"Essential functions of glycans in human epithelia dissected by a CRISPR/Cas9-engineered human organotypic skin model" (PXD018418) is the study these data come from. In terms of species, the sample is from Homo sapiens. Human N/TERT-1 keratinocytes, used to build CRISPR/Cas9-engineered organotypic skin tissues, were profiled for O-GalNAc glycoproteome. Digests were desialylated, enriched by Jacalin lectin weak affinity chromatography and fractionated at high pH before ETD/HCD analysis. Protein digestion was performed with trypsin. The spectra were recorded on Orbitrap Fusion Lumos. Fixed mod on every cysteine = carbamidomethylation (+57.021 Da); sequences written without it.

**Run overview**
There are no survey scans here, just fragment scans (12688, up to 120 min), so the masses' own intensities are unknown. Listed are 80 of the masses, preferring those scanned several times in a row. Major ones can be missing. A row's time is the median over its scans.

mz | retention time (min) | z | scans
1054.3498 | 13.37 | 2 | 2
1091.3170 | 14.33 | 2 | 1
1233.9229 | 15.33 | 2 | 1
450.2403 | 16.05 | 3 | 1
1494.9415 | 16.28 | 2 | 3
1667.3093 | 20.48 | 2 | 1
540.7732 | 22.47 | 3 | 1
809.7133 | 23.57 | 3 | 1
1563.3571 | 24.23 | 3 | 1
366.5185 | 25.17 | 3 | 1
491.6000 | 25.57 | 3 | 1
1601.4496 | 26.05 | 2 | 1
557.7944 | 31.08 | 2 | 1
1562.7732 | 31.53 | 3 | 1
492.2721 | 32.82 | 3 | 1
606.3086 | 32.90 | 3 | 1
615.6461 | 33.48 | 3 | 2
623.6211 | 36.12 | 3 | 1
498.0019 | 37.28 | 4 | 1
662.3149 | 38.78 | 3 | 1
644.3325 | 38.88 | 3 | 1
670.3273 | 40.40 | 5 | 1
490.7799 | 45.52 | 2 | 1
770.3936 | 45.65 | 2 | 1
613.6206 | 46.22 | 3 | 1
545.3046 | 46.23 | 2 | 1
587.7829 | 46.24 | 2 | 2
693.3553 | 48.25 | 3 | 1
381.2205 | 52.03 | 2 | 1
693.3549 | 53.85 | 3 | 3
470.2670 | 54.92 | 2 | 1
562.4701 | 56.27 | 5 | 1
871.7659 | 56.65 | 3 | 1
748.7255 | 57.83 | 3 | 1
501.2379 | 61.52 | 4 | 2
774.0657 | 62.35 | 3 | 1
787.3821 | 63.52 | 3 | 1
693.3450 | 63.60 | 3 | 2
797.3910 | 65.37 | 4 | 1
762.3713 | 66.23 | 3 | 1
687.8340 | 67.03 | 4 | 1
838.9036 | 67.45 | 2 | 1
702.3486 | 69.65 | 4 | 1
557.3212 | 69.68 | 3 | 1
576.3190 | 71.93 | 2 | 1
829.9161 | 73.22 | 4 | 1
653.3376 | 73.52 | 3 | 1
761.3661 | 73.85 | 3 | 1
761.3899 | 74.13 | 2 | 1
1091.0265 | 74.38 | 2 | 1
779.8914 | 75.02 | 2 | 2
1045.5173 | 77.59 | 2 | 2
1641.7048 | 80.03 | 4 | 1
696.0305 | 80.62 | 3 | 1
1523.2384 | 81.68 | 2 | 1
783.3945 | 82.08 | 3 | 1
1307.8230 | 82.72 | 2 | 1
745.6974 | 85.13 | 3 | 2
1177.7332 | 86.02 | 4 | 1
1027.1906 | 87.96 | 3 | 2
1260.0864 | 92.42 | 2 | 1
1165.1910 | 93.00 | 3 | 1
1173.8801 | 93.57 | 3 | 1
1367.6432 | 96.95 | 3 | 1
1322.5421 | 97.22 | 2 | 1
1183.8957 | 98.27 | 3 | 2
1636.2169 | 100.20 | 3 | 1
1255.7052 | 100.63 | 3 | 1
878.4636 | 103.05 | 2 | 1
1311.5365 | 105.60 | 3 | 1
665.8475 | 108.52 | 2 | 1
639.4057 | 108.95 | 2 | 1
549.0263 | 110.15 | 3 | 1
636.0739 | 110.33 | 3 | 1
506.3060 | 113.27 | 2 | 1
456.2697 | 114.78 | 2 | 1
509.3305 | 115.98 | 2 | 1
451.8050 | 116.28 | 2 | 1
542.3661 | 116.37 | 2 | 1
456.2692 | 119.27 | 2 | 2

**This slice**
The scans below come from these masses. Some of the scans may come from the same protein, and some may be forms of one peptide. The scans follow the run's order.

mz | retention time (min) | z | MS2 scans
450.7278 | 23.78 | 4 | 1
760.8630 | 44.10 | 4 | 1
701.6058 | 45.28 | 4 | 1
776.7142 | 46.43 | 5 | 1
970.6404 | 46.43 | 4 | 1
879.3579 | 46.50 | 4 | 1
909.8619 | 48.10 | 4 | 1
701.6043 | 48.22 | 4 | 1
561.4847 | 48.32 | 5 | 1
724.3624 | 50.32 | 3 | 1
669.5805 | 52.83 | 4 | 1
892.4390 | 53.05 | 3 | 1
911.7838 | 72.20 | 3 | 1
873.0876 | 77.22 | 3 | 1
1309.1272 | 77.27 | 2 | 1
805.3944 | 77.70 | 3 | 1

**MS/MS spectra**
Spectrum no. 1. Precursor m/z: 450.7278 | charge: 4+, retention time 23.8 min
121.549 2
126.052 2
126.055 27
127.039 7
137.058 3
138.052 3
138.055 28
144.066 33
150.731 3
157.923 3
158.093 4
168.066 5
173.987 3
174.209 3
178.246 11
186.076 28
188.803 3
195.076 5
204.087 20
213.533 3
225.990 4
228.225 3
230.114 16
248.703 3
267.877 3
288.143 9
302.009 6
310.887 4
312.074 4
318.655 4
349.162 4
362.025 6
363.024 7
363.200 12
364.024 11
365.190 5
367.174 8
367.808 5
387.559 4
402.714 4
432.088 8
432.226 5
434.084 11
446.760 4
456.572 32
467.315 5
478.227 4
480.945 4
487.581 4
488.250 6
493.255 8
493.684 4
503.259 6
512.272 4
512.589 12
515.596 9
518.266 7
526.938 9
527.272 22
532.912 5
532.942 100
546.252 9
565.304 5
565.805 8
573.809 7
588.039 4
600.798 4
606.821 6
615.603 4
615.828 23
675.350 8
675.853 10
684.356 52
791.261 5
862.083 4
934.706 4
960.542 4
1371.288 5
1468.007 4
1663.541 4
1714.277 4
Rank 1: TQHTTTRPVPDTSR, carrying O-linked sugar of composition HexNAc1 (+203.079 Da) at an undetermined site
Reliability: 90%
Source protein: Low-density lipoprotein receptor (LDLR, P01130)
Identified fragments:
363.200: y3 +TSR
478.227: y4 +D
288.143: y5^2+ +P
565.304: y10^2+
615.828: y11^2+ +T
684.356: y12^2+ +H
456.572: y12^3+
230.114: b2 +TQ
367.174: b3 +H
158.093: y1-NH3
606.821: y11-H2O^2+
675.350: y12-H2O^2+
349.162: b3-H2O
503.259: b9-NH3^2+
138.055: oxonium HexNAc fragment
144.066: oxonium HexNAc fragment
168.066: oxonium HexNAc-2H2O
186.076: oxonium HexNAc-H2O
204.087: oxonium HexNAc
532.942: Y0^3+
675.853: y12-H2O^2+ isotope

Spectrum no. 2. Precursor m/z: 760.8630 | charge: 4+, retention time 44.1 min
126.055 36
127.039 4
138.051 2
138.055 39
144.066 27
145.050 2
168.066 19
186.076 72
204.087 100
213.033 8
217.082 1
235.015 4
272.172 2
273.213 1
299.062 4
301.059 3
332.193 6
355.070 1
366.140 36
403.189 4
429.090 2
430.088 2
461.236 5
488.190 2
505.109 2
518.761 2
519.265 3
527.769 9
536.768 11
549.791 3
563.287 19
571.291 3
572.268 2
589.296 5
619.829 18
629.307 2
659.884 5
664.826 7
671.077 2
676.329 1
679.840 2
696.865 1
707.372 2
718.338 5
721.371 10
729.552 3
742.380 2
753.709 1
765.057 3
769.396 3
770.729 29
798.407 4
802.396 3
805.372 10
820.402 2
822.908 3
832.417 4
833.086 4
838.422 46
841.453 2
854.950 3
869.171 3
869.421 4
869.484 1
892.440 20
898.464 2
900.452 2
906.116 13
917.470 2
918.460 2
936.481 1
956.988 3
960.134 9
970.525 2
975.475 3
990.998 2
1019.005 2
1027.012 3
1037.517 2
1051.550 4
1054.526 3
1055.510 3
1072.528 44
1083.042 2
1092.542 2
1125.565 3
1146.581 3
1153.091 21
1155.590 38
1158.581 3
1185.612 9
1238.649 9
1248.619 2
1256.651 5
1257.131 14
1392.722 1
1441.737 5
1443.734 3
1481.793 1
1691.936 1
Rank 1: SSSSRTPLTHALPGLSEQEGQK, carrying O-linked sugar of composition HexNAc2Hex2 (+730.264 Da) at an undetermined site
Reliability: 90%
Source protein: Glypican-1 (GPC1, P35052)
Identified fragments:
332.193: y3 +GQK
461.236: y4 +E
589.296: y5 +Q
718.338: y6 +E
805.372: y7 +S
403.189: y7^2+
918.460: y8 +L
975.475: y9 +G
1072.528: y10 +P
536.768: y10^2+
1185.612: y11 +L
1256.651: y12 +A
917.470: b9
1054.526: b10 +H
527.769: b10^2+
1125.565: b11 +A
563.287: b11^2+
1238.649: b12 +L
619.829: b12^2+
1392.722: b14 +PG
696.865: b14^2+
572.268: y5-NH3
1055.510: y10-NH3
798.407: b8-H2O
900.452: b9-NH3
518.761: b10-H2O^2+
138.055: oxonium HexNAc fragment
144.066: oxonium HexNAc fragment
168.066: oxonium HexNAc-2H2O
186.076: oxonium HexNAc-H2O
204.087: oxonium HexNAc
366.140: oxonium HexHexNAc
770.729: Y0^3+
838.422: Y1^3+
1155.590: Y0^2+
1257.131: Y1^2+
217.082: internal SE

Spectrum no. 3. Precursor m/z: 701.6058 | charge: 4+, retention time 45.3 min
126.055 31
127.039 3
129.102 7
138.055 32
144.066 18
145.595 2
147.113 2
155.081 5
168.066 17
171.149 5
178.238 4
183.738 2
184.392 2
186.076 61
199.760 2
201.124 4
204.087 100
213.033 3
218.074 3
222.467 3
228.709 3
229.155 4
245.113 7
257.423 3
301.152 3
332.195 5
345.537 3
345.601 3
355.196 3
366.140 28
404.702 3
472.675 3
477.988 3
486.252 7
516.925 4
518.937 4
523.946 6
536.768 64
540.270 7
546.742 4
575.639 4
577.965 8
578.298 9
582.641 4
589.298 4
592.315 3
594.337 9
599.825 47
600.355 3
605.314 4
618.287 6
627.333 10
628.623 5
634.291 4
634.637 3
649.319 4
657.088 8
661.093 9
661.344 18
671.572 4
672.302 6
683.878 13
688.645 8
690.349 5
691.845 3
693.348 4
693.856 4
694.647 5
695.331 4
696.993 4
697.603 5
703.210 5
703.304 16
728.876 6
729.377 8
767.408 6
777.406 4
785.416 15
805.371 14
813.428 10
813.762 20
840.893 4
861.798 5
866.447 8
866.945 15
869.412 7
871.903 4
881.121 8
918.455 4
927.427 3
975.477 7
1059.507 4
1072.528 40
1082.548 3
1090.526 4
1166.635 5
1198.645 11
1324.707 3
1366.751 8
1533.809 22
Rank 1: KSSSSRTPLTHALPGLSEQEGQK + O-linked sugar of composition HexNAc1Hex1 (+365.132 Da) (site open)
Reliability: 90%
Source protein: Glypican-1 (GPC1, P35052)
Identified fragments:
147.113: y1 +K
332.195: y3 +GQ
589.298: y5 +QE
805.371: y7 +SE
918.455: y8 +L
975.477: y9 +G
1072.528: y10 +P
536.768: y10^2+
578.298: y22^4+
627.333: b12^2+
1366.751: b13 +L
683.878: b13^2+
1082.548: b21^2+
129.102: y1-H2O
813.428: b8-H2O
138.055: oxonium HexNAc fragment
144.066: oxonium HexNAc fragment
168.066: oxonium HexNAc-2H2O
186.076: oxonium HexNAc-H2O
204.087: oxonium HexNAc
366.140: oxonium HexHexNAc
661.093: Y1^4+
881.121: Y1^3+
155.081: internal PG
201.124: internal LS
355.196: internal PGLS
661.344: Y1^4+ isotope

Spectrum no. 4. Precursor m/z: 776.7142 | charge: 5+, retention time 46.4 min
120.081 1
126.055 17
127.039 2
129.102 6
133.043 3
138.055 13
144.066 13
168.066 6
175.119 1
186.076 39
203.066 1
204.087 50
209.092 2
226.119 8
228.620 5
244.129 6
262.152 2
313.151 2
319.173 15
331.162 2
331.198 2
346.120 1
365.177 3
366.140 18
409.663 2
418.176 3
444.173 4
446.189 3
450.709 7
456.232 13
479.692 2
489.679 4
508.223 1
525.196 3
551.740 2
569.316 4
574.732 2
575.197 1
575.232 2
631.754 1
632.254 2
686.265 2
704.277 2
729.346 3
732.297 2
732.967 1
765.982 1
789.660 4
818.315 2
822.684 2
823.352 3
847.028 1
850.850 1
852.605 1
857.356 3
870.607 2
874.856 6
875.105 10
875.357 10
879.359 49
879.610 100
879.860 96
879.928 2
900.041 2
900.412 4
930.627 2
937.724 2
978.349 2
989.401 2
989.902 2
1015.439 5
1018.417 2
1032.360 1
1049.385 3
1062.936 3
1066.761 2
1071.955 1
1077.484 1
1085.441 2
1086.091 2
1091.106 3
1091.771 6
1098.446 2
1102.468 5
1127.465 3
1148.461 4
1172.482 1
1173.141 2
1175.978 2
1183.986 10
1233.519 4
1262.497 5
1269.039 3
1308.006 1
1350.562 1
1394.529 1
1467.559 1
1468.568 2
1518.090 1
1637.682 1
Rank 1: DKSDEENCAVATCRPDEFQCSDGNCIHGSR + O-linked sugar of composition HexNAc1Hex1 (+365.132 Da) (site open)
Reliability: 90%
Source protein: Low-density lipoprotein receptor (LDLR, P01130)
Identified fragments:
175.119: y1 +R
262.152: y2 +S
319.173: y3 +G
456.232: y4 +H
228.620: y4^2+
569.316: y5 +I
729.346: y6 +C
365.177: y6^2+
900.412: y8 +GN
450.709: y8^2+
1015.439: y9 +D
508.223: y9^2+
1102.468: y10 +S
551.740: y10^2+
1262.497: y11 +C
631.754: y11^2+
732.297: y18^3+
765.982: y19^3+ +T
1183.986: y20^2+ +A
789.660: y20^3+
1233.519: y21^2+ +V
822.684: y21^3+
1269.039: y22^2+ +A
937.724: y24^3+ +NC
1091.106: y28^3+
244.129: b2 +DK
331.162: b3 +S
446.189: b4 +D
575.232: b5 +E
704.277: b6 +E
818.315: b7 +N
409.663: b7^2+
978.349: b8 +C
489.679: b8^2+
1049.385: b9 +A
525.196: b9^2+
1148.461: b10 +V
574.732: b10^2+
989.401: b17^2+
1062.936: b18^2+ +F
1308.006: b22^2+
1085.441: y10-NH3
226.119: b2-H2O
313.151: b3-H2O
686.265: b6-H2O
1032.360: b9-NH3
138.055: oxonium HexNAc fragment
144.066: oxonium HexNAc fragment
168.066: oxonium HexNAc-2H2O
186.076: oxonium HexNAc-H2O
204.087: oxonium HexNAc
366.140: oxonium HexHexNAc
879.359: Y0^4+
203.066: internal SD
346.120: internal NCA
120.081: immonium F
133.043: immonium C(cam)
632.254: y11^2+ isotope
879.610: Y0^4+ isotope
879.860: Y0^4+ 2nd isotope
989.902: b17^2+ isotope

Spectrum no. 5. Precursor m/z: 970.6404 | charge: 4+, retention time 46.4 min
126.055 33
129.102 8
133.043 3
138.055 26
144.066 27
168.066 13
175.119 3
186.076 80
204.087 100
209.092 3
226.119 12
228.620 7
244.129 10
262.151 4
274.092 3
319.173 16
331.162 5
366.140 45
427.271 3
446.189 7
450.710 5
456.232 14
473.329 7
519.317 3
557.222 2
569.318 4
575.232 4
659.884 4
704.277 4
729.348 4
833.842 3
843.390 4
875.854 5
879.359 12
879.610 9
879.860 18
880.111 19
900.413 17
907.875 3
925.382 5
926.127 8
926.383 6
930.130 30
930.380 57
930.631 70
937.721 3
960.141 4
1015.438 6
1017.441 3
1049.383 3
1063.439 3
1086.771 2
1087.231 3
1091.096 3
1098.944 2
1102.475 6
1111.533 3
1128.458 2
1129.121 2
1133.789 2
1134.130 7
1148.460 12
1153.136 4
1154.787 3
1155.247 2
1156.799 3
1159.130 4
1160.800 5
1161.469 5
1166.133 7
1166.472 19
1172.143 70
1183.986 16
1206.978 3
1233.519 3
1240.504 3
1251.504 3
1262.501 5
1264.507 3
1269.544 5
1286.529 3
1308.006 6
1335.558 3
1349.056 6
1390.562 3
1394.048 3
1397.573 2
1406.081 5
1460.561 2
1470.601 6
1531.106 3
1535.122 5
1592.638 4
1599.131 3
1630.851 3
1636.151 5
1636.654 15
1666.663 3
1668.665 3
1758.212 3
Rank 1: DKSDEENCAVATCRPDEFQCSDGNCIHGSR plus O-linked sugar of composition HexNAc1Hex1 (+365.132 Da), site not determined
Reliability: 90%
Source protein: Low-density lipoprotein receptor (LDLR, P01130)
Identified fragments:
175.119: y1 +R
262.151: y2 +S
319.173: y3 +G
456.232: y4 +H
228.620: y4^2+
569.318: y5 +I
729.348: y6 +C
843.390: y7 +N
900.413: y8 +G
450.710: y8^2+
1015.438: y9 +D
1102.475: y10 +S
1262.501: y11 +C
1390.562: y12 +Q
1666.663: y14 +EF
833.842: y14^2+
1183.986: y20^2+
1233.519: y21^2+ +V
1349.056: y23^2+ +CA
1406.081: y24^2+ +N
937.721: y24^3+
1470.601: y25^2+ +E
1535.122: y26^2+ +E
1592.638: y27^2+ +D
1636.151: y28^2+ +S
1091.096: y28^3+
244.129: b2 +DK
331.162: b3 +S
446.189: b4 +D
575.232: b5 +E
704.277: b6 +E
1049.383: b9 +NCA
1148.460: b10 +V
1206.978: b20^2+
1308.006: b22^2+ +SD
1397.573: y24-NH3^2+
226.119: b2-H2O
557.222: b5-H2O
138.055: oxonium HexNAc fragment
144.066: oxonium HexNAc fragment
168.066: oxonium HexNAc-2H2O
186.076: oxonium HexNAc-H2O
204.087: oxonium HexNAc
366.140: oxonium HexHexNAc
879.359: Y0^4+
930.130: Y1^4+
1172.143: Y0^3+
133.043: immonium C(cam)
879.610: Y0^4+ isotope
879.860: Y0^4+ 2nd isotope
880.111: Y0^4+ 3rd isotope
930.380: Y1^4+ isotope
930.631: Y1^4+ 2nd isotope
1636.654: y28^2+ isotope

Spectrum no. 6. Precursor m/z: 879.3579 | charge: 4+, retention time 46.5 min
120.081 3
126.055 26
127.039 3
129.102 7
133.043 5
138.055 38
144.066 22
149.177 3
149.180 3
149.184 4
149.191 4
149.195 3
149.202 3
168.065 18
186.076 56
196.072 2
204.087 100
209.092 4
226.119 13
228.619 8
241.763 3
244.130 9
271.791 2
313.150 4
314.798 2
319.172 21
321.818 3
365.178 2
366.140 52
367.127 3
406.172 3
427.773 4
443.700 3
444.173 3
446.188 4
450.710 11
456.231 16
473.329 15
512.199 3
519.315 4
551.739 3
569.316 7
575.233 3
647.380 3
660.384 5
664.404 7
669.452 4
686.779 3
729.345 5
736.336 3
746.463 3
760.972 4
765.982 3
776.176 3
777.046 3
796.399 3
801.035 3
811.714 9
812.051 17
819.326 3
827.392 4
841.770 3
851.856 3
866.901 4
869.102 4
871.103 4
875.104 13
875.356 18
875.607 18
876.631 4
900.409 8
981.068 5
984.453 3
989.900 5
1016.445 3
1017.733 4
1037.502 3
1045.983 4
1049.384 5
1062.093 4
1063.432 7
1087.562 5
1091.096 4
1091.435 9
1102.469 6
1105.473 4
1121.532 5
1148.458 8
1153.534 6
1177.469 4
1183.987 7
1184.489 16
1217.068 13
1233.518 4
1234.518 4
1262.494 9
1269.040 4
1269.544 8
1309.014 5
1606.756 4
Rank 1: DKSDEENCAVATCRPDEFQCSDGNCIHGSR
Reliability: 99%
Source protein: Low-density lipoprotein receptor (LDLR, P01130)
Identified fragments:
319.172: y3 +GSR
456.231: y4 +H
228.619: y4^2+
569.316: y5 +I
729.345: y6 +C
365.178: y6^2+
900.409: y8 +GN
450.710: y8^2+
1102.469: y10 +SD
551.739: y10^2+
1262.494: y11 +C
765.982: y19^3+
1183.987: y20^2+ +A
1233.518: y21^2+ +V
1269.040: y22^2+ +A
1062.093: y27^3+
1091.096: y28^3+ +S
244.130: b2 +DK
446.188: b4 +SD
575.233: b5 +E
1049.384: b9
1148.458: b10 +V
686.779: y12-H2O^2+
226.119: b2-H2O
313.150: b3-H2O
875.104: prec-NH3^4+
120.081: immonium F
133.043: immonium C(cam)
875.356: prec-NH3^4+ isotope
875.607: prec-NH3^4+ 2nd isotope
1091.435: y28^3+ isotope
1184.489: y20^2+ isotope
1269.544: y22^2+ isotope

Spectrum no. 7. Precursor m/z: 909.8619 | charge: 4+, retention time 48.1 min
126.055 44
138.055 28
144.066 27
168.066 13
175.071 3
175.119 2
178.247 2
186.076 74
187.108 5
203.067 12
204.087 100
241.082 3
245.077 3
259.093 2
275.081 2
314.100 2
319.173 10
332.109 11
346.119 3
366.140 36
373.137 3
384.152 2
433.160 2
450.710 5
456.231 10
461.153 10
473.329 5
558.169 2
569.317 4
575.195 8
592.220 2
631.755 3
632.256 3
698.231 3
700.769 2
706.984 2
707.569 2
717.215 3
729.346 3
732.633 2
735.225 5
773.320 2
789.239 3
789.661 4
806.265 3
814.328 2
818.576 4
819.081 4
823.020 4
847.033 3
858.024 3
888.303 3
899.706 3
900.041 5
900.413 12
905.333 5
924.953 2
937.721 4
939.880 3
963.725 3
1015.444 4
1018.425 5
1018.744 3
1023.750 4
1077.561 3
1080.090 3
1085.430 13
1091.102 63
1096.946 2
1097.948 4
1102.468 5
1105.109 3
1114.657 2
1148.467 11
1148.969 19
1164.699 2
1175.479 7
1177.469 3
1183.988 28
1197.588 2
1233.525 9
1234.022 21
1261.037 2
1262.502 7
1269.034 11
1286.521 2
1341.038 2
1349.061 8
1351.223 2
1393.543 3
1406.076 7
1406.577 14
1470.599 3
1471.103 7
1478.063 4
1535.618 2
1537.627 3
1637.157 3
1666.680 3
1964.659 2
Rank 1: SDEENCAVATCRPDEFQCSDGNCIHGSR with O-linked sugar of composition HexNAc1Hex1 (+365.132 Da); the site is not settled
Reliability: 90%
Source protein: Low-density lipoprotein receptor (LDLR, P01130)
Identified fragments:
175.119: y1 +R
319.173: y3 +GS
456.231: y4 +H
569.317: y5 +I
729.346: y6 +C
900.413: y8 +GN
450.710: y8^2+
1015.444: y9 +D
1102.468: y10 +S
1262.502: y11 +C
631.755: y11^2+
1537.627: y13 +FQ
1666.680: y14 +E
939.880: y16^2+ +PD
1097.948: y18^2+ +CR
1148.467: y19^2+ +T
1183.988: y20^2+ +A
789.661: y20^3+
1233.525: y21^2+ +V
1269.034: y22^2+ +A
1349.061: y23^2+ +C
899.706: y23^3+
1406.076: y24^2+ +N
937.721: y24^3+
1470.599: y25^2+ +E
1023.750: y26^3+ +E
203.067: b2 +SD
332.109: b3 +E
461.153: b4 +E
575.195: b5 +N
735.225: b6 +C
806.265: b7 +A
905.333: b8 +V
1393.543: b12
1175.479: y20-NH3^2+
314.100: b3-H2O
558.169: b5-NH3
717.215: b6-H2O
789.239: b7-NH3
888.303: b8-NH3
175.071: a2
433.160: a4
138.055: oxonium HexNAc fragment
144.066: oxonium HexNAc fragment
168.066: oxonium HexNAc-2H2O
186.076: oxonium HexNAc-H2O
204.087: oxonium HexNAc
366.140: oxonium HexHexNAc
818.576: Y0^4+
1091.102: Y0^3+
241.082: internal EE-H2O
245.077: internal DE
259.093: internal EE
275.081: internal NC
346.119: internal NCA
373.137: internal EEN
632.256: y11^2+ isotope
900.041: y23^3+ isotope
1148.969: y19^2+ isotope
1234.022: y21^2+ isotope
1406.577: y24^2+ isotope
1471.103: y25^2+ isotope

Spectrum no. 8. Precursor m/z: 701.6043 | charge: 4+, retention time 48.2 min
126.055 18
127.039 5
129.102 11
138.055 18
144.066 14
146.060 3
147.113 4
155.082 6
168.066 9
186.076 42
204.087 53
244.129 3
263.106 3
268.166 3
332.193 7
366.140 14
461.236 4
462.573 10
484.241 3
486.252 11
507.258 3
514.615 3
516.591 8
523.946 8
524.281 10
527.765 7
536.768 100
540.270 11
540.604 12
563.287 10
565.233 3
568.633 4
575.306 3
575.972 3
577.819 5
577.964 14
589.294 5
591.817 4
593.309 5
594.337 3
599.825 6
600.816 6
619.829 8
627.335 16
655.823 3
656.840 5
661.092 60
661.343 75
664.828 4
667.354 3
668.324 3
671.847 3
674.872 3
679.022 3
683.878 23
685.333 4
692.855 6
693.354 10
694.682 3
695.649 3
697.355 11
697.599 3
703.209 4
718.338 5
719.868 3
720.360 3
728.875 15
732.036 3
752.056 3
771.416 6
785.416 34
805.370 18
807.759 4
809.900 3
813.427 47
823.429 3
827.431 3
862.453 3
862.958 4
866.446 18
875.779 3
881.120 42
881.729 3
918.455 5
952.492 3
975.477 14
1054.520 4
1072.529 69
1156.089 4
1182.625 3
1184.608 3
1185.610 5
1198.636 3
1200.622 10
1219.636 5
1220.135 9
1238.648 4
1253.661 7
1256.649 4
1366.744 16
Rank 1: KSSSSRTPLTHALPGLSEQEGQK, carrying O-linked sugar of composition HexNAc1Hex1 (+365.132 Da) at an undetermined site
Reliability: 90%
Source protein: Glypican-1 (GPC1, P35052)
Identified fragments:
147.113: y1 +K
332.193: y3 +GQ
461.236: y4 +E
589.294: y5 +Q
718.338: y6 +E
805.370: y7 +S
918.455: y8 +L
975.477: y9 +G
1072.529: y10 +P
536.768: y10^2+
1185.610: y11 +L
593.309: y11^2+
1256.649: y12 +A
697.355: y13^2+ +H
1182.625: b11
591.817: b11^2+
1253.661: b12 +A
627.335: b12^2+
1366.744: b13 +L
683.878: b13^2+
129.102: y1-H2O
1054.520: y10-H2O
527.765: y10-H2O^2+
1238.648: y12-H2O
619.829: y12-H2O^2+
813.427: b8-H2O
674.872: b13-H2O^2+
138.055: oxonium HexNAc fragment
144.066: oxonium HexNAc fragment
168.066: oxonium HexNAc-2H2O
186.076: oxonium HexNAc-H2O
204.087: oxonium HexNAc
366.140: oxonium HexHexNAc
661.092: Y1^4+
881.120: Y1^3+
1219.636: Y0^2+
155.082: internal PG
268.166: internal LPG
484.241: internal PGLSE
661.343: Y1^4+ isotope
1220.135: Y0^2+ isotope

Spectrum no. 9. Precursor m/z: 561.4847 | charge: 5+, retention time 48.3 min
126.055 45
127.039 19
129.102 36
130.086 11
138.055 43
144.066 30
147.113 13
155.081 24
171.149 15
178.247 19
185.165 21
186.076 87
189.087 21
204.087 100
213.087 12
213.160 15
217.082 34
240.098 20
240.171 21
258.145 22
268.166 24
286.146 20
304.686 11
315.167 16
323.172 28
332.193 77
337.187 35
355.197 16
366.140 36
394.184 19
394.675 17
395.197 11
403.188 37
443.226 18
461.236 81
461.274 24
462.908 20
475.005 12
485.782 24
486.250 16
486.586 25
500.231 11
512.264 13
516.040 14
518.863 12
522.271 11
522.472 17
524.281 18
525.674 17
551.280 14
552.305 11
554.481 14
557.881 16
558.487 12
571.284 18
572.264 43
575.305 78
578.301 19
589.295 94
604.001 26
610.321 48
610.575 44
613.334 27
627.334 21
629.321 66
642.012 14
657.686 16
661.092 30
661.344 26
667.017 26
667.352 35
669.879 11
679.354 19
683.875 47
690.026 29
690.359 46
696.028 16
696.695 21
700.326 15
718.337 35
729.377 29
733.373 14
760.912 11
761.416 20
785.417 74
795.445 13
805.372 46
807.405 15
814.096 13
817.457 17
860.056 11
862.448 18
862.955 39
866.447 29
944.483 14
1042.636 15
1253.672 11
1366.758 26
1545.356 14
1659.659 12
Rank 1: KSSSSRTPLTHALPGLSEQEGQK and O-linked sugar of composition HexNAc1Hex1 (+365.132 Da), position not fixed by the fragments
Reliability: 90%
Source protein: Glypican-1 (GPC1, P35052)
Identified fragments:
147.113: y1 +K
332.193: y3 +GQ
461.236: y4 +E
589.295: y5 +Q
718.337: y6 +E
805.372: y7 +S
403.188: y7^2+
1253.672: b12
627.334: b12^2+
1366.758: b13 +L
683.875: b13^2+
760.912: b15^2+ +PG
817.457: b16^2+ +L
129.102: y1-H2O
130.086: y1-NH3
258.145: y2-NH3
315.167: y3-NH3
443.226: y4-H2O
571.284: y5-H2O
572.264: y5-NH3
286.146: y5-H2O^2+
700.326: y6-H2O
394.184: y7-H2O^2+
394.675: y7-NH3^2+
138.055: oxonium HexNAc fragment
144.066: oxonium HexNAc fragment
186.076: oxonium HexNAc-H2O
204.087: oxonium HexNAc
366.140: oxonium HexHexNAc
610.321: Y0^4+
661.092: Y1^4+
155.081: internal PG
189.087: internal SE-CO
217.082: internal SE
268.166: internal LPG
355.197: internal PGLS
610.575: Y0^4+ isotope
661.344: Y1^4+ isotope
761.416: b15^2+ isotope

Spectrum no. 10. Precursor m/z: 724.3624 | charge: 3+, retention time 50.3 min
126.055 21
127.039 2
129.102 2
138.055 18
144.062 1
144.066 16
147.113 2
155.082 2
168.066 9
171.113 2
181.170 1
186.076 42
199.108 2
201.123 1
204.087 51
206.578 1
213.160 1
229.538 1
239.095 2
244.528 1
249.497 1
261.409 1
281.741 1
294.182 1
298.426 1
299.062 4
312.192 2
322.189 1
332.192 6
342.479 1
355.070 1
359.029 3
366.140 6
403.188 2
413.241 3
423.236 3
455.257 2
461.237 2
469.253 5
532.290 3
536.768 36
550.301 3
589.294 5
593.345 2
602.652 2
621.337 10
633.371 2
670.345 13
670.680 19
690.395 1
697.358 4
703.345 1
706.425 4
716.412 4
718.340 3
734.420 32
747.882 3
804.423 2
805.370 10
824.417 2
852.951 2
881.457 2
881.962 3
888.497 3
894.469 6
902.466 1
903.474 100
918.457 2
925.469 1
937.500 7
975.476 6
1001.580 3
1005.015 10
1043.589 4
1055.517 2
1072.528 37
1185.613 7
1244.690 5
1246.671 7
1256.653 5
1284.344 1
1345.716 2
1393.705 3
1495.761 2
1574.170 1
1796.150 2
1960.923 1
Rank 1: TPLTHALPGLSEQEGQK, carrying O-linked sugar of composition HexNAc1Hex1 (+365.132 Da) at an undetermined site
Reliability: 90%
Source protein: Glypican-1 (GPC1, P35052)
Identified fragments:
147.113: y1 +K
332.192: y3 +GQ
461.237: y4 +E
589.294: y5 +Q
718.340: y6 +E
805.370: y7 +S
403.188: y7^2+
918.457: y8 +L
975.476: y9 +G
1072.528: y10 +P
536.768: y10^2+
1185.613: y11 +L
1256.653: y12 +A
1393.705: y13 +H
697.358: y13^2+
747.882: y14^2+ +T
804.423: y15^2+ +L
852.951: y16^2+ +P
199.108: b2 +TP
312.192: b3 +L
413.241: b4 +T
550.301: b5 +H
621.337: b6 +A
734.420: b7 +L
888.497: b9 +PG
1001.580: b10 +L
1345.716: b13 +SEQ
129.102: y1-H2O
294.182: b3-H2O
532.290: b5-H2O
716.412: b7-H2O
171.113: a2
593.345: a6
706.425: a7
138.055: oxonium HexNAc fragment
144.066: oxonium HexNAc fragment
168.066: oxonium HexNAc-2H2O
186.076: oxonium HexNAc-H2O
204.087: oxonium HexNAc
366.140: oxonium HexHexNAc
602.652: Y0^3+
670.345: Y1^3+
903.474: Y0^2+
1005.015: Y1^2+
155.082: internal PG
201.123: internal LS
322.189: internal HAL
423.236: internal LTHA
633.371: internal PLTHAL
670.680: Y1^3+ isotope

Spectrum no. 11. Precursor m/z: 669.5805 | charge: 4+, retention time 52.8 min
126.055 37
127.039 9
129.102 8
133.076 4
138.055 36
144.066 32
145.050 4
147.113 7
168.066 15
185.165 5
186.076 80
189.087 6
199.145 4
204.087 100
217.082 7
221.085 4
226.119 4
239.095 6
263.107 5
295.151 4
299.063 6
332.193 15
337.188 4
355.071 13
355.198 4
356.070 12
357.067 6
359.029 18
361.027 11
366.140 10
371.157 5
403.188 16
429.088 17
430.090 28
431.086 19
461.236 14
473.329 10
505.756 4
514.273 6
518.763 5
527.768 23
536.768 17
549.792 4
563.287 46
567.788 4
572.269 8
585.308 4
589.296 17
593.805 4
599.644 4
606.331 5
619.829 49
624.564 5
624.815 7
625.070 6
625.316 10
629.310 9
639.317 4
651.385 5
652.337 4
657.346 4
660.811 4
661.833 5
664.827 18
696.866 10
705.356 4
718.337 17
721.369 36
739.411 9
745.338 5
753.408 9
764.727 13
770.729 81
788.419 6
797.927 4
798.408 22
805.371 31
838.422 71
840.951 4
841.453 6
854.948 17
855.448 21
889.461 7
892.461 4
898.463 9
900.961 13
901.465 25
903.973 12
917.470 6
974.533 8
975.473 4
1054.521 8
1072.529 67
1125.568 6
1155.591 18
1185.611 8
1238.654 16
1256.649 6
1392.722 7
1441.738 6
Rank 1: SSSSRTPLTHALPGLSEQEGQK + O-linked sugar of composition HexNAc1Hex1 (+365.132 Da) (site open)
Reliability: 90%
Source protein: Glypican-1 (GPC1, P35052)
Identified fragments:
147.113: y1 +K
332.193: y3 +GQ
461.236: y4 +E
589.296: y5 +Q
295.151: y5^2+
718.337: y6 +E
805.371: y7 +S
403.188: y7^2+
975.473: y9 +GL
1072.529: y10 +P
536.768: y10^2+
1185.611: y11 +L
1256.649: y12 +A
917.470: b9
1054.521: b10 +H
527.768: b10^2+
1125.568: b11 +A
563.287: b11^2+
1238.654: b12 +L
619.829: b12^2+
1392.722: b14 +PG
696.866: b14^2+
753.408: b15^2+ +L
129.102: y1-H2O
572.269: y5-NH3
798.408: b8-H2O
518.763: b10-H2O^2+
138.055: oxonium HexNAc fragment
144.066: oxonium HexNAc fragment
168.066: oxonium HexNAc-2H2O
186.076: oxonium HexNAc-H2O
204.087: oxonium HexNAc
366.140: oxonium HexHexNAc
770.729: Y0^3+
838.422: Y1^3+
1155.591: Y0^2+
189.087: internal SE-CO
217.082: internal SE
355.198: internal PGLS

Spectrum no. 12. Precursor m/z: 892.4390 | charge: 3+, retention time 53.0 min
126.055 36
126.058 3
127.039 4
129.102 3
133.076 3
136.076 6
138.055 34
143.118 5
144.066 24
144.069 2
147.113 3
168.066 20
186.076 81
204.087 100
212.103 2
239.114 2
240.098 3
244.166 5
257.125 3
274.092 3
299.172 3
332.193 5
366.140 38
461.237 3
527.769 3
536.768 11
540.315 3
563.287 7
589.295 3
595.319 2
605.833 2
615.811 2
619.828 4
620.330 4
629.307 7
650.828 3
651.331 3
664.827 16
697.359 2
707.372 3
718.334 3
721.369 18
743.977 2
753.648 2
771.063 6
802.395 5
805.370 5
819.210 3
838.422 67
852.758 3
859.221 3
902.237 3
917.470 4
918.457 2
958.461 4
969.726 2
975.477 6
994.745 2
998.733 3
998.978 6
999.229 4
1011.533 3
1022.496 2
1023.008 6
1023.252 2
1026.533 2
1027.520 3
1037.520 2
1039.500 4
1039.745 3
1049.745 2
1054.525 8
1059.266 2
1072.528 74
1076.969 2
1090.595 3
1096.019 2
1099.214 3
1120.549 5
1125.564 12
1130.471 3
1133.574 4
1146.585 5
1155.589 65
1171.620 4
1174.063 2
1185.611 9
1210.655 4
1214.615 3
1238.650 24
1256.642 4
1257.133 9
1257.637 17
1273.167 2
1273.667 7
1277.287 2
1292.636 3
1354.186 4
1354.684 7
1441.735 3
Rank 1: SSSSRTPLTHALPGLSEQEGQK + O-linked sugar of composition HexNAc1Hex1 (+365.132 Da) (site open)
Reliability: 90%
Source protein: Glypican-1 (GPC1, P35052)
Identified fragments:
147.113: y1 +K
332.193: y3 +GQ
461.237: y4 +E
589.295: y5 +Q
718.334: y6 +E
805.370: y7 +S
918.457: y8 +L
975.477: y9 +G
1072.528: y10 +P
536.768: y10^2+
1185.611: y11 +L
1256.642: y12 +A
697.359: y13^2+ +H
917.470: b9
1054.525: b10 +H
527.769: b10^2+
1125.564: b11 +A
563.287: b11^2+
1238.650: b12 +L
619.828: b12^2+
129.102: y1-H2O
1026.533: a10
1210.655: a12
138.055: oxonium HexNAc fragment
144.066: oxonium HexNAc fragment
168.066: oxonium HexNAc-2H2O
186.076: oxonium HexNAc-H2O
204.087: oxonium HexNAc
366.140: oxonium HexHexNAc
838.422: Y1^3+
1155.589: Y0^2+
1257.133: Y1^2+
239.114: internal TH
620.330: b12^2+ isotope
1257.637: Y1^2+ isotope

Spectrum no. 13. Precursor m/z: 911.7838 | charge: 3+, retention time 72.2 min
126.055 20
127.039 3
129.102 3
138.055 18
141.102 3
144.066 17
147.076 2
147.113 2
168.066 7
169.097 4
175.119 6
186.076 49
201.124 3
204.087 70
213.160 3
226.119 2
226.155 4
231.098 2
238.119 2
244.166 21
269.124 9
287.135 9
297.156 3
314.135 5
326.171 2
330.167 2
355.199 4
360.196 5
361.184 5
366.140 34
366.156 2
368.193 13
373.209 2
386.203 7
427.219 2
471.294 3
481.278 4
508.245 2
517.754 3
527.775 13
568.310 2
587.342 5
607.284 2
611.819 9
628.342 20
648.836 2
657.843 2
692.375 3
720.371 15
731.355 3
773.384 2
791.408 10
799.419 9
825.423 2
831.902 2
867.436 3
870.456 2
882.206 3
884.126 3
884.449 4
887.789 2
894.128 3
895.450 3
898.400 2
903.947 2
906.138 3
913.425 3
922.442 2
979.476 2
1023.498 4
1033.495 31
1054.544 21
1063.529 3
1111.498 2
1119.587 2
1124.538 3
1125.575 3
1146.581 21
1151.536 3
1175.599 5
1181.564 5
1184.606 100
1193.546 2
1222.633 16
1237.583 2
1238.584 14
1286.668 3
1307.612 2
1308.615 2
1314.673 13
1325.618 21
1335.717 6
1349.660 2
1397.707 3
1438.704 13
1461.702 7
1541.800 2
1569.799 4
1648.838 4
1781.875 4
Rank 1: YRSEALPTDLPAPSAPDLTEPK with O-linked sugar of composition HexNAc1Hex1 (+365.132 Da) (unlocalised)
Reliability: 90%
Source protein: Glucosidase 2 subunit beta (PRKCSH, P14314)
Identified fragments:
147.113: y1 +K
244.166: y2 +P
373.209: y3 +E
587.342: y5 +LT
799.419: y7 +PD
870.456: y8 +A
1054.544: y10 +PS
527.775: y10^2+
1125.575: y11 +A
1222.633: y12 +P
611.819: y12^2+
1335.717: y13 +L
1648.838: y16 +PTD
607.284: b5
720.371: b6 +L
1033.495: b9 +PTD
1146.581: b10 +L
1314.673: b12 +PA
657.843: b12^2+
1569.799: b15 +PSA
1781.875: b17 +PD
129.102: y1-H2O
226.155: y2-H2O
355.199: y3-H2O
427.219: y8-NH3^2+
508.245: b9-H2O^2+
648.836: b12-H2O^2+
692.375: a6
1286.668: a12
1541.800: a15
138.055: oxonium HexNAc fragment
144.066: oxonium HexNAc fragment
168.066: oxonium HexNAc-2H2O
186.076: oxonium HexNAc-H2O
204.087: oxonium HexNAc
366.140: oxonium HexHexNAc
1184.606: Y0^2+
141.102: internal PA-CO
169.097: internal PA
231.098: internal TE
314.135: internal PTD
326.171: internal DLP
330.167: internal TDL

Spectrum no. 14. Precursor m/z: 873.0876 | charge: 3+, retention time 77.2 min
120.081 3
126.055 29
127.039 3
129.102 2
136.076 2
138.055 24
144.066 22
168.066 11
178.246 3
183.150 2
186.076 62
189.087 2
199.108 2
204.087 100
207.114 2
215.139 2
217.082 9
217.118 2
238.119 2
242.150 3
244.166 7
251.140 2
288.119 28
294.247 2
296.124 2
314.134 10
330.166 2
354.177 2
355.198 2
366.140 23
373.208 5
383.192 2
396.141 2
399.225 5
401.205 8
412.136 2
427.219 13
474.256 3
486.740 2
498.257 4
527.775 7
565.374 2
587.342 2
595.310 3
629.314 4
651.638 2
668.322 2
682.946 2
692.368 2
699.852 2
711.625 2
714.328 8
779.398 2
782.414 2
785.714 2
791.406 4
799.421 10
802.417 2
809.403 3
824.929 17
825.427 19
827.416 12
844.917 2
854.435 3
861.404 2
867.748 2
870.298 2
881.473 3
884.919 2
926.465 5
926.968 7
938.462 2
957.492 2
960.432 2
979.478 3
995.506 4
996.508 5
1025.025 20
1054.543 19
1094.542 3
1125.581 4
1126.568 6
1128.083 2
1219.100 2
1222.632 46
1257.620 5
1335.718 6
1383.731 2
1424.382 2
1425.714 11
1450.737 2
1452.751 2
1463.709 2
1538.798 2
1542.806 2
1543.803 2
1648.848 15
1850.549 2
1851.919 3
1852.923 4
Rank 1: SEALPTDLPAPSAPDLTEPK with O-linked sugar of composition HexNAc2Hex1 (+568.212 Da) (unlocalised)
Reliability: 90%
Source protein: Glucosidase 2 subunit beta (PRKCSH, P14314)
Identified fragments:
244.166: y2 +PK
373.208: y3 +E
474.256: y4 +T
587.342: y5 +L
799.421: y7 +PD
957.492: y9 +SA
1054.543: y10 +P
527.775: y10^2+
1125.581: y11 +A
1222.632: y12 +P
1335.718: y13 +L
1450.737: y14 +D
1648.848: y16 +PT
824.929: y16^2+
881.473: y17^2+ +L
217.082: b2 +SE
288.119: b3 +A
401.205: b4 +L
498.257: b5 +P
714.328: b7 +TD
827.416: b8 +L
995.506: b10 +PA
129.102: y1-H2O
355.198: y3-H2O
427.219: y8-NH3^2+
383.192: b4-H2O
809.403: b8-H2O
189.087: a2
138.055: oxonium HexNAc fragment
144.066: oxonium HexNAc fragment
168.066: oxonium HexNAc-2H2O
186.076: oxonium HexNAc-H2O
204.087: oxonium HexNAc
366.140: oxonium HexHexNAc
1025.025: Y0^2+
1126.568: Y1^2+
199.108: internal PT
215.139: internal LT
296.124: internal PTD-H2O
314.134: internal PTD
330.166: internal TDL
595.310: internal PTDLPA
825.427: y16^2+ isotope
996.508: b10 isotope

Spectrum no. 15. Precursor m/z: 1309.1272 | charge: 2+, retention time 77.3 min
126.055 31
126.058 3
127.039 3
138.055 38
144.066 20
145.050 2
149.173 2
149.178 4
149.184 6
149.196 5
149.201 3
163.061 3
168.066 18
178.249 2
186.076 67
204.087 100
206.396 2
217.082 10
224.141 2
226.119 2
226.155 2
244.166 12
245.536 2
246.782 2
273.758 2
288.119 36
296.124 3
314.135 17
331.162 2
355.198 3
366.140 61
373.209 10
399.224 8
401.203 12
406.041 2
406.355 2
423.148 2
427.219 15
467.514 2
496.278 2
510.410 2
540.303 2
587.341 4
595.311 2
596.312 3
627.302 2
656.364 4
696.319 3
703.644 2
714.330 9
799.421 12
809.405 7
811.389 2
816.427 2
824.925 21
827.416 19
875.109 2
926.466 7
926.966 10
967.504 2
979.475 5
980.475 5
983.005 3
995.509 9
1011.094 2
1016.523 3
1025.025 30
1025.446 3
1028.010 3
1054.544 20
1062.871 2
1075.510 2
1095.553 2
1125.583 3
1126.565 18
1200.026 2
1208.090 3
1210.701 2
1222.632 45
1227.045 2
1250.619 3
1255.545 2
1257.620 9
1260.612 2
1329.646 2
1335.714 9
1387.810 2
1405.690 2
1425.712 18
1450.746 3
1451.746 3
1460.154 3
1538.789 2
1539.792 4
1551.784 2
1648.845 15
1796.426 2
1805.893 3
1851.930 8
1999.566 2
Rank 1: SEALPTDLPAPSAPDLTEPK + O-linked sugar of composition HexNAc2Hex1 (+568.212 Da) (site open)
Reliability: 90%
Source protein: Glucosidase 2 subunit beta (PRKCSH, P14314)
Identified fragments:
244.166: y2 +PK
373.209: y3 +E
587.341: y5 +LT
799.421: y7 +PD
1054.544: y10 +PSA
1125.583: y11 +A
1222.632: y12 +P
1335.714: y13 +L
1450.746: y14 +D
1551.784: y15 +T
1648.845: y16 +P
824.925: y16^2+
217.082: b2 +SE
288.119: b3 +A
401.203: b4 +L
714.330: b7 +PTD
827.416: b8 +L
995.509: b10 +PA
1250.619: b13 +PSA
1805.893: b18
226.155: y2-H2O
355.198: y3-H2O
696.319: b7-H2O
809.405: b8-H2O
967.504: a10
138.055: oxonium HexNAc fragment
144.066: oxonium HexNAc fragment
168.066: oxonium HexNAc-2H2O
186.076: oxonium HexNAc-H2O
204.087: oxonium HexNAc
366.140: oxonium HexHexNAc
1025.025: Y0^2+
1126.565: Y1^2+
296.124: internal PTD-H2O
314.135: internal PTD
427.219: internal LPTD
595.311: internal PTDLPA
1451.746: y14 isotope

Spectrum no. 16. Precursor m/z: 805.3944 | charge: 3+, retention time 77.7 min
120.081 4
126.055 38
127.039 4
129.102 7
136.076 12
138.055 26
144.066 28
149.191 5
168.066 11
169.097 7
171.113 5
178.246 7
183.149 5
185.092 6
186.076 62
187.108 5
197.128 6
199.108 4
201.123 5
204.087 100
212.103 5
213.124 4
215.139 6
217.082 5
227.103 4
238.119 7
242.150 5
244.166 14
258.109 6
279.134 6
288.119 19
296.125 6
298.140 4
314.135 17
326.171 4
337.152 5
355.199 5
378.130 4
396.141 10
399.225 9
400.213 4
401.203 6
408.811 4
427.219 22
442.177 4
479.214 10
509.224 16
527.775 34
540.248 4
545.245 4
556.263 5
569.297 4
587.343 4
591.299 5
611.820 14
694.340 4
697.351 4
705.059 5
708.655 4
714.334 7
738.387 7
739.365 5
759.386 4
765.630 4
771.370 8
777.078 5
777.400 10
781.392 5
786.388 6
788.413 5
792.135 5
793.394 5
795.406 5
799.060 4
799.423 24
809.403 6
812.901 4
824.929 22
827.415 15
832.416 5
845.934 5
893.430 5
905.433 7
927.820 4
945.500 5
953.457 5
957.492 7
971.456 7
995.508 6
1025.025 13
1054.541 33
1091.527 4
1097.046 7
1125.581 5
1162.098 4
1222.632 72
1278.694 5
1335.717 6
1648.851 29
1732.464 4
Rank 1: SEALPTDLPAPSAPDLTEPK, carrying O-linked sugar of composition HexNAc1Hex1 (+365.132 Da) at an undetermined site
Reliability: 90%
Source protein: Glucosidase 2 subunit beta (PRKCSH, P14314)
Identified fragments:
244.166: y2 +PK
187.108: y3^2+ +E
587.343: y5 +LT
799.423: y7 +PD
400.213: y7^2+
957.492: y9 +SA
1054.541: y10 +P
527.775: y10^2+
1125.581: y11 +A
1222.632: y12 +P
611.820: y12^2+
1335.717: y13 +L
1648.851: y16 +PTD
824.929: y16^2+
217.082: b2 +SE
288.119: b3 +A
401.203: b4 +L
714.334: b7 +PTD
827.415: b8 +L
995.508: b10 +PA
129.102: y1-H2O
355.199: y3-H2O
427.219: y8-NH3^2+
809.403: b8-H2O
138.055: oxonium HexNAc fragment
144.066: oxonium HexNAc fragment
168.066: oxonium HexNAc-2H2O
186.076: oxonium HexNAc-H2O
204.087: oxonium HexNAc
1025.025: Y0^2+
169.097: internal PA
171.113: internal PT-CO
185.092: internal PS
197.128: internal LT-H2O
199.108: internal PT
215.139: internal LT
227.103: internal EP
296.125: internal PTD-H2O
314.135: internal PTD
326.171: internal DLP
556.263: internal PDLTE

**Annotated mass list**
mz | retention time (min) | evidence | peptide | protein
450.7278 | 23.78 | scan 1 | TQHTTTRPVPDTSR with O-linked sugar of composition HexNAc1 (+203.079 Da); the site is not settled | LDLR
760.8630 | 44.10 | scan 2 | SSSSRTPLTHALPGLSEQEGQK, carrying O-linked sugar of composition HexNAc2Hex2 (+730.264 Da) at an undetermined site | GPC1
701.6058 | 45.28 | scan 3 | KSSSSRTPLTHALPGLSEQEGQK, carrying O-linked sugar of composition HexNAc1Hex1 (+365.132 Da) at an undetermined site | GPC1
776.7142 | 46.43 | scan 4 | DKSDEENCAVATCRPDEFQCSDGNCIHGSR and O-linked sugar of composition HexNAc1Hex1 (+365.132 Da), position not fixed by the fragments | LDLR
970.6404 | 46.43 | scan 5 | DKSDEENCAVATCRPDEFQCSDGNCIHGSR + O-linked sugar of composition HexNAc1Hex1 (+365.132 Da) (site open) | LDLR
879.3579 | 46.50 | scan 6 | DKSDEENCAVATCRPDEFQCSDGNCIHGSR | LDLR
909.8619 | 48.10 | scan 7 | SDEENCAVATCRPDEFQCSDGNCIHGSR plus O-linked sugar of composition HexNAc1Hex1 (+365.132 Da), site not determined | LDLR
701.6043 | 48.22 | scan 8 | KSSSSRTPLTHALPGLSEQEGQK, carrying O-linked sugar of composition HexNAc1Hex1 (+365.132 Da) at an undetermined site | GPC1
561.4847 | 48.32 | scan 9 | KSSSSRTPLTHALPGLSEQEGQK and O-linked sugar of composition HexNAc1Hex1 (+365.132 Da), position not fixed by the fragments | GPC1
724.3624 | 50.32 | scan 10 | TPLTHALPGLSEQEGQK, carrying O-linked sugar of composition HexNAc1Hex1 (+365.132 Da) at an undetermined site | GPC1
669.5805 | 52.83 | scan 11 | SSSSRTPLTHALPGLSEQEGQK + O-linked sugar of composition HexNAc1Hex1 (+365.132 Da) (site open) | GPC1
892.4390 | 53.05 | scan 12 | SSSSRTPLTHALPGLSEQEGQK plus O-linked sugar of composition HexNAc1Hex1 (+365.132 Da), site not determined | GPC1
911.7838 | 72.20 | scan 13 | YRSEALPTDLPAPSAPDLTEPK, carrying O-linked sugar of composition HexNAc1Hex1 (+365.132 Da) at an undetermined site | PRKCSH
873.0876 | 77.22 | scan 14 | SEALPTDLPAPSAPDLTEPK with O-linked sugar of composition HexNAc2Hex1 (+568.212 Da) (unlocalised) | PRKCSH
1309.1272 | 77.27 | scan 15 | SEALPTDLPAPSAPDLTEPK with O-linked sugar of composition HexNAc2Hex1 (+568.212 Da); the site is not settled | PRKCSH
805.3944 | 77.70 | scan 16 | SEALPTDLPAPSAPDLTEPK + O-linked sugar of composition HexNAc1Hex1 (+365.132 Da) (site open) | PRKCSH

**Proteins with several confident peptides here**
- Scans 1, 4, 5, 6 and 7: 3 peptides of Low-density lipoprotein receptor (LDLR, P01130). These scans cover residues 224-253 and 738-751 of its 860 residues.
- Scans 2, 3, 8, 9, 10, 11 and 12: 3 peptides of Glypican-1 (GPC1, P35052). These scans cover residues 506-528 of its 558 residues.
- Scans 13, 14, 15 and 16: 2 peptides of Glucosidase 2 subunit beta (PRKCSH, P14314). These scans cover residues 280-301 of its 528 residues.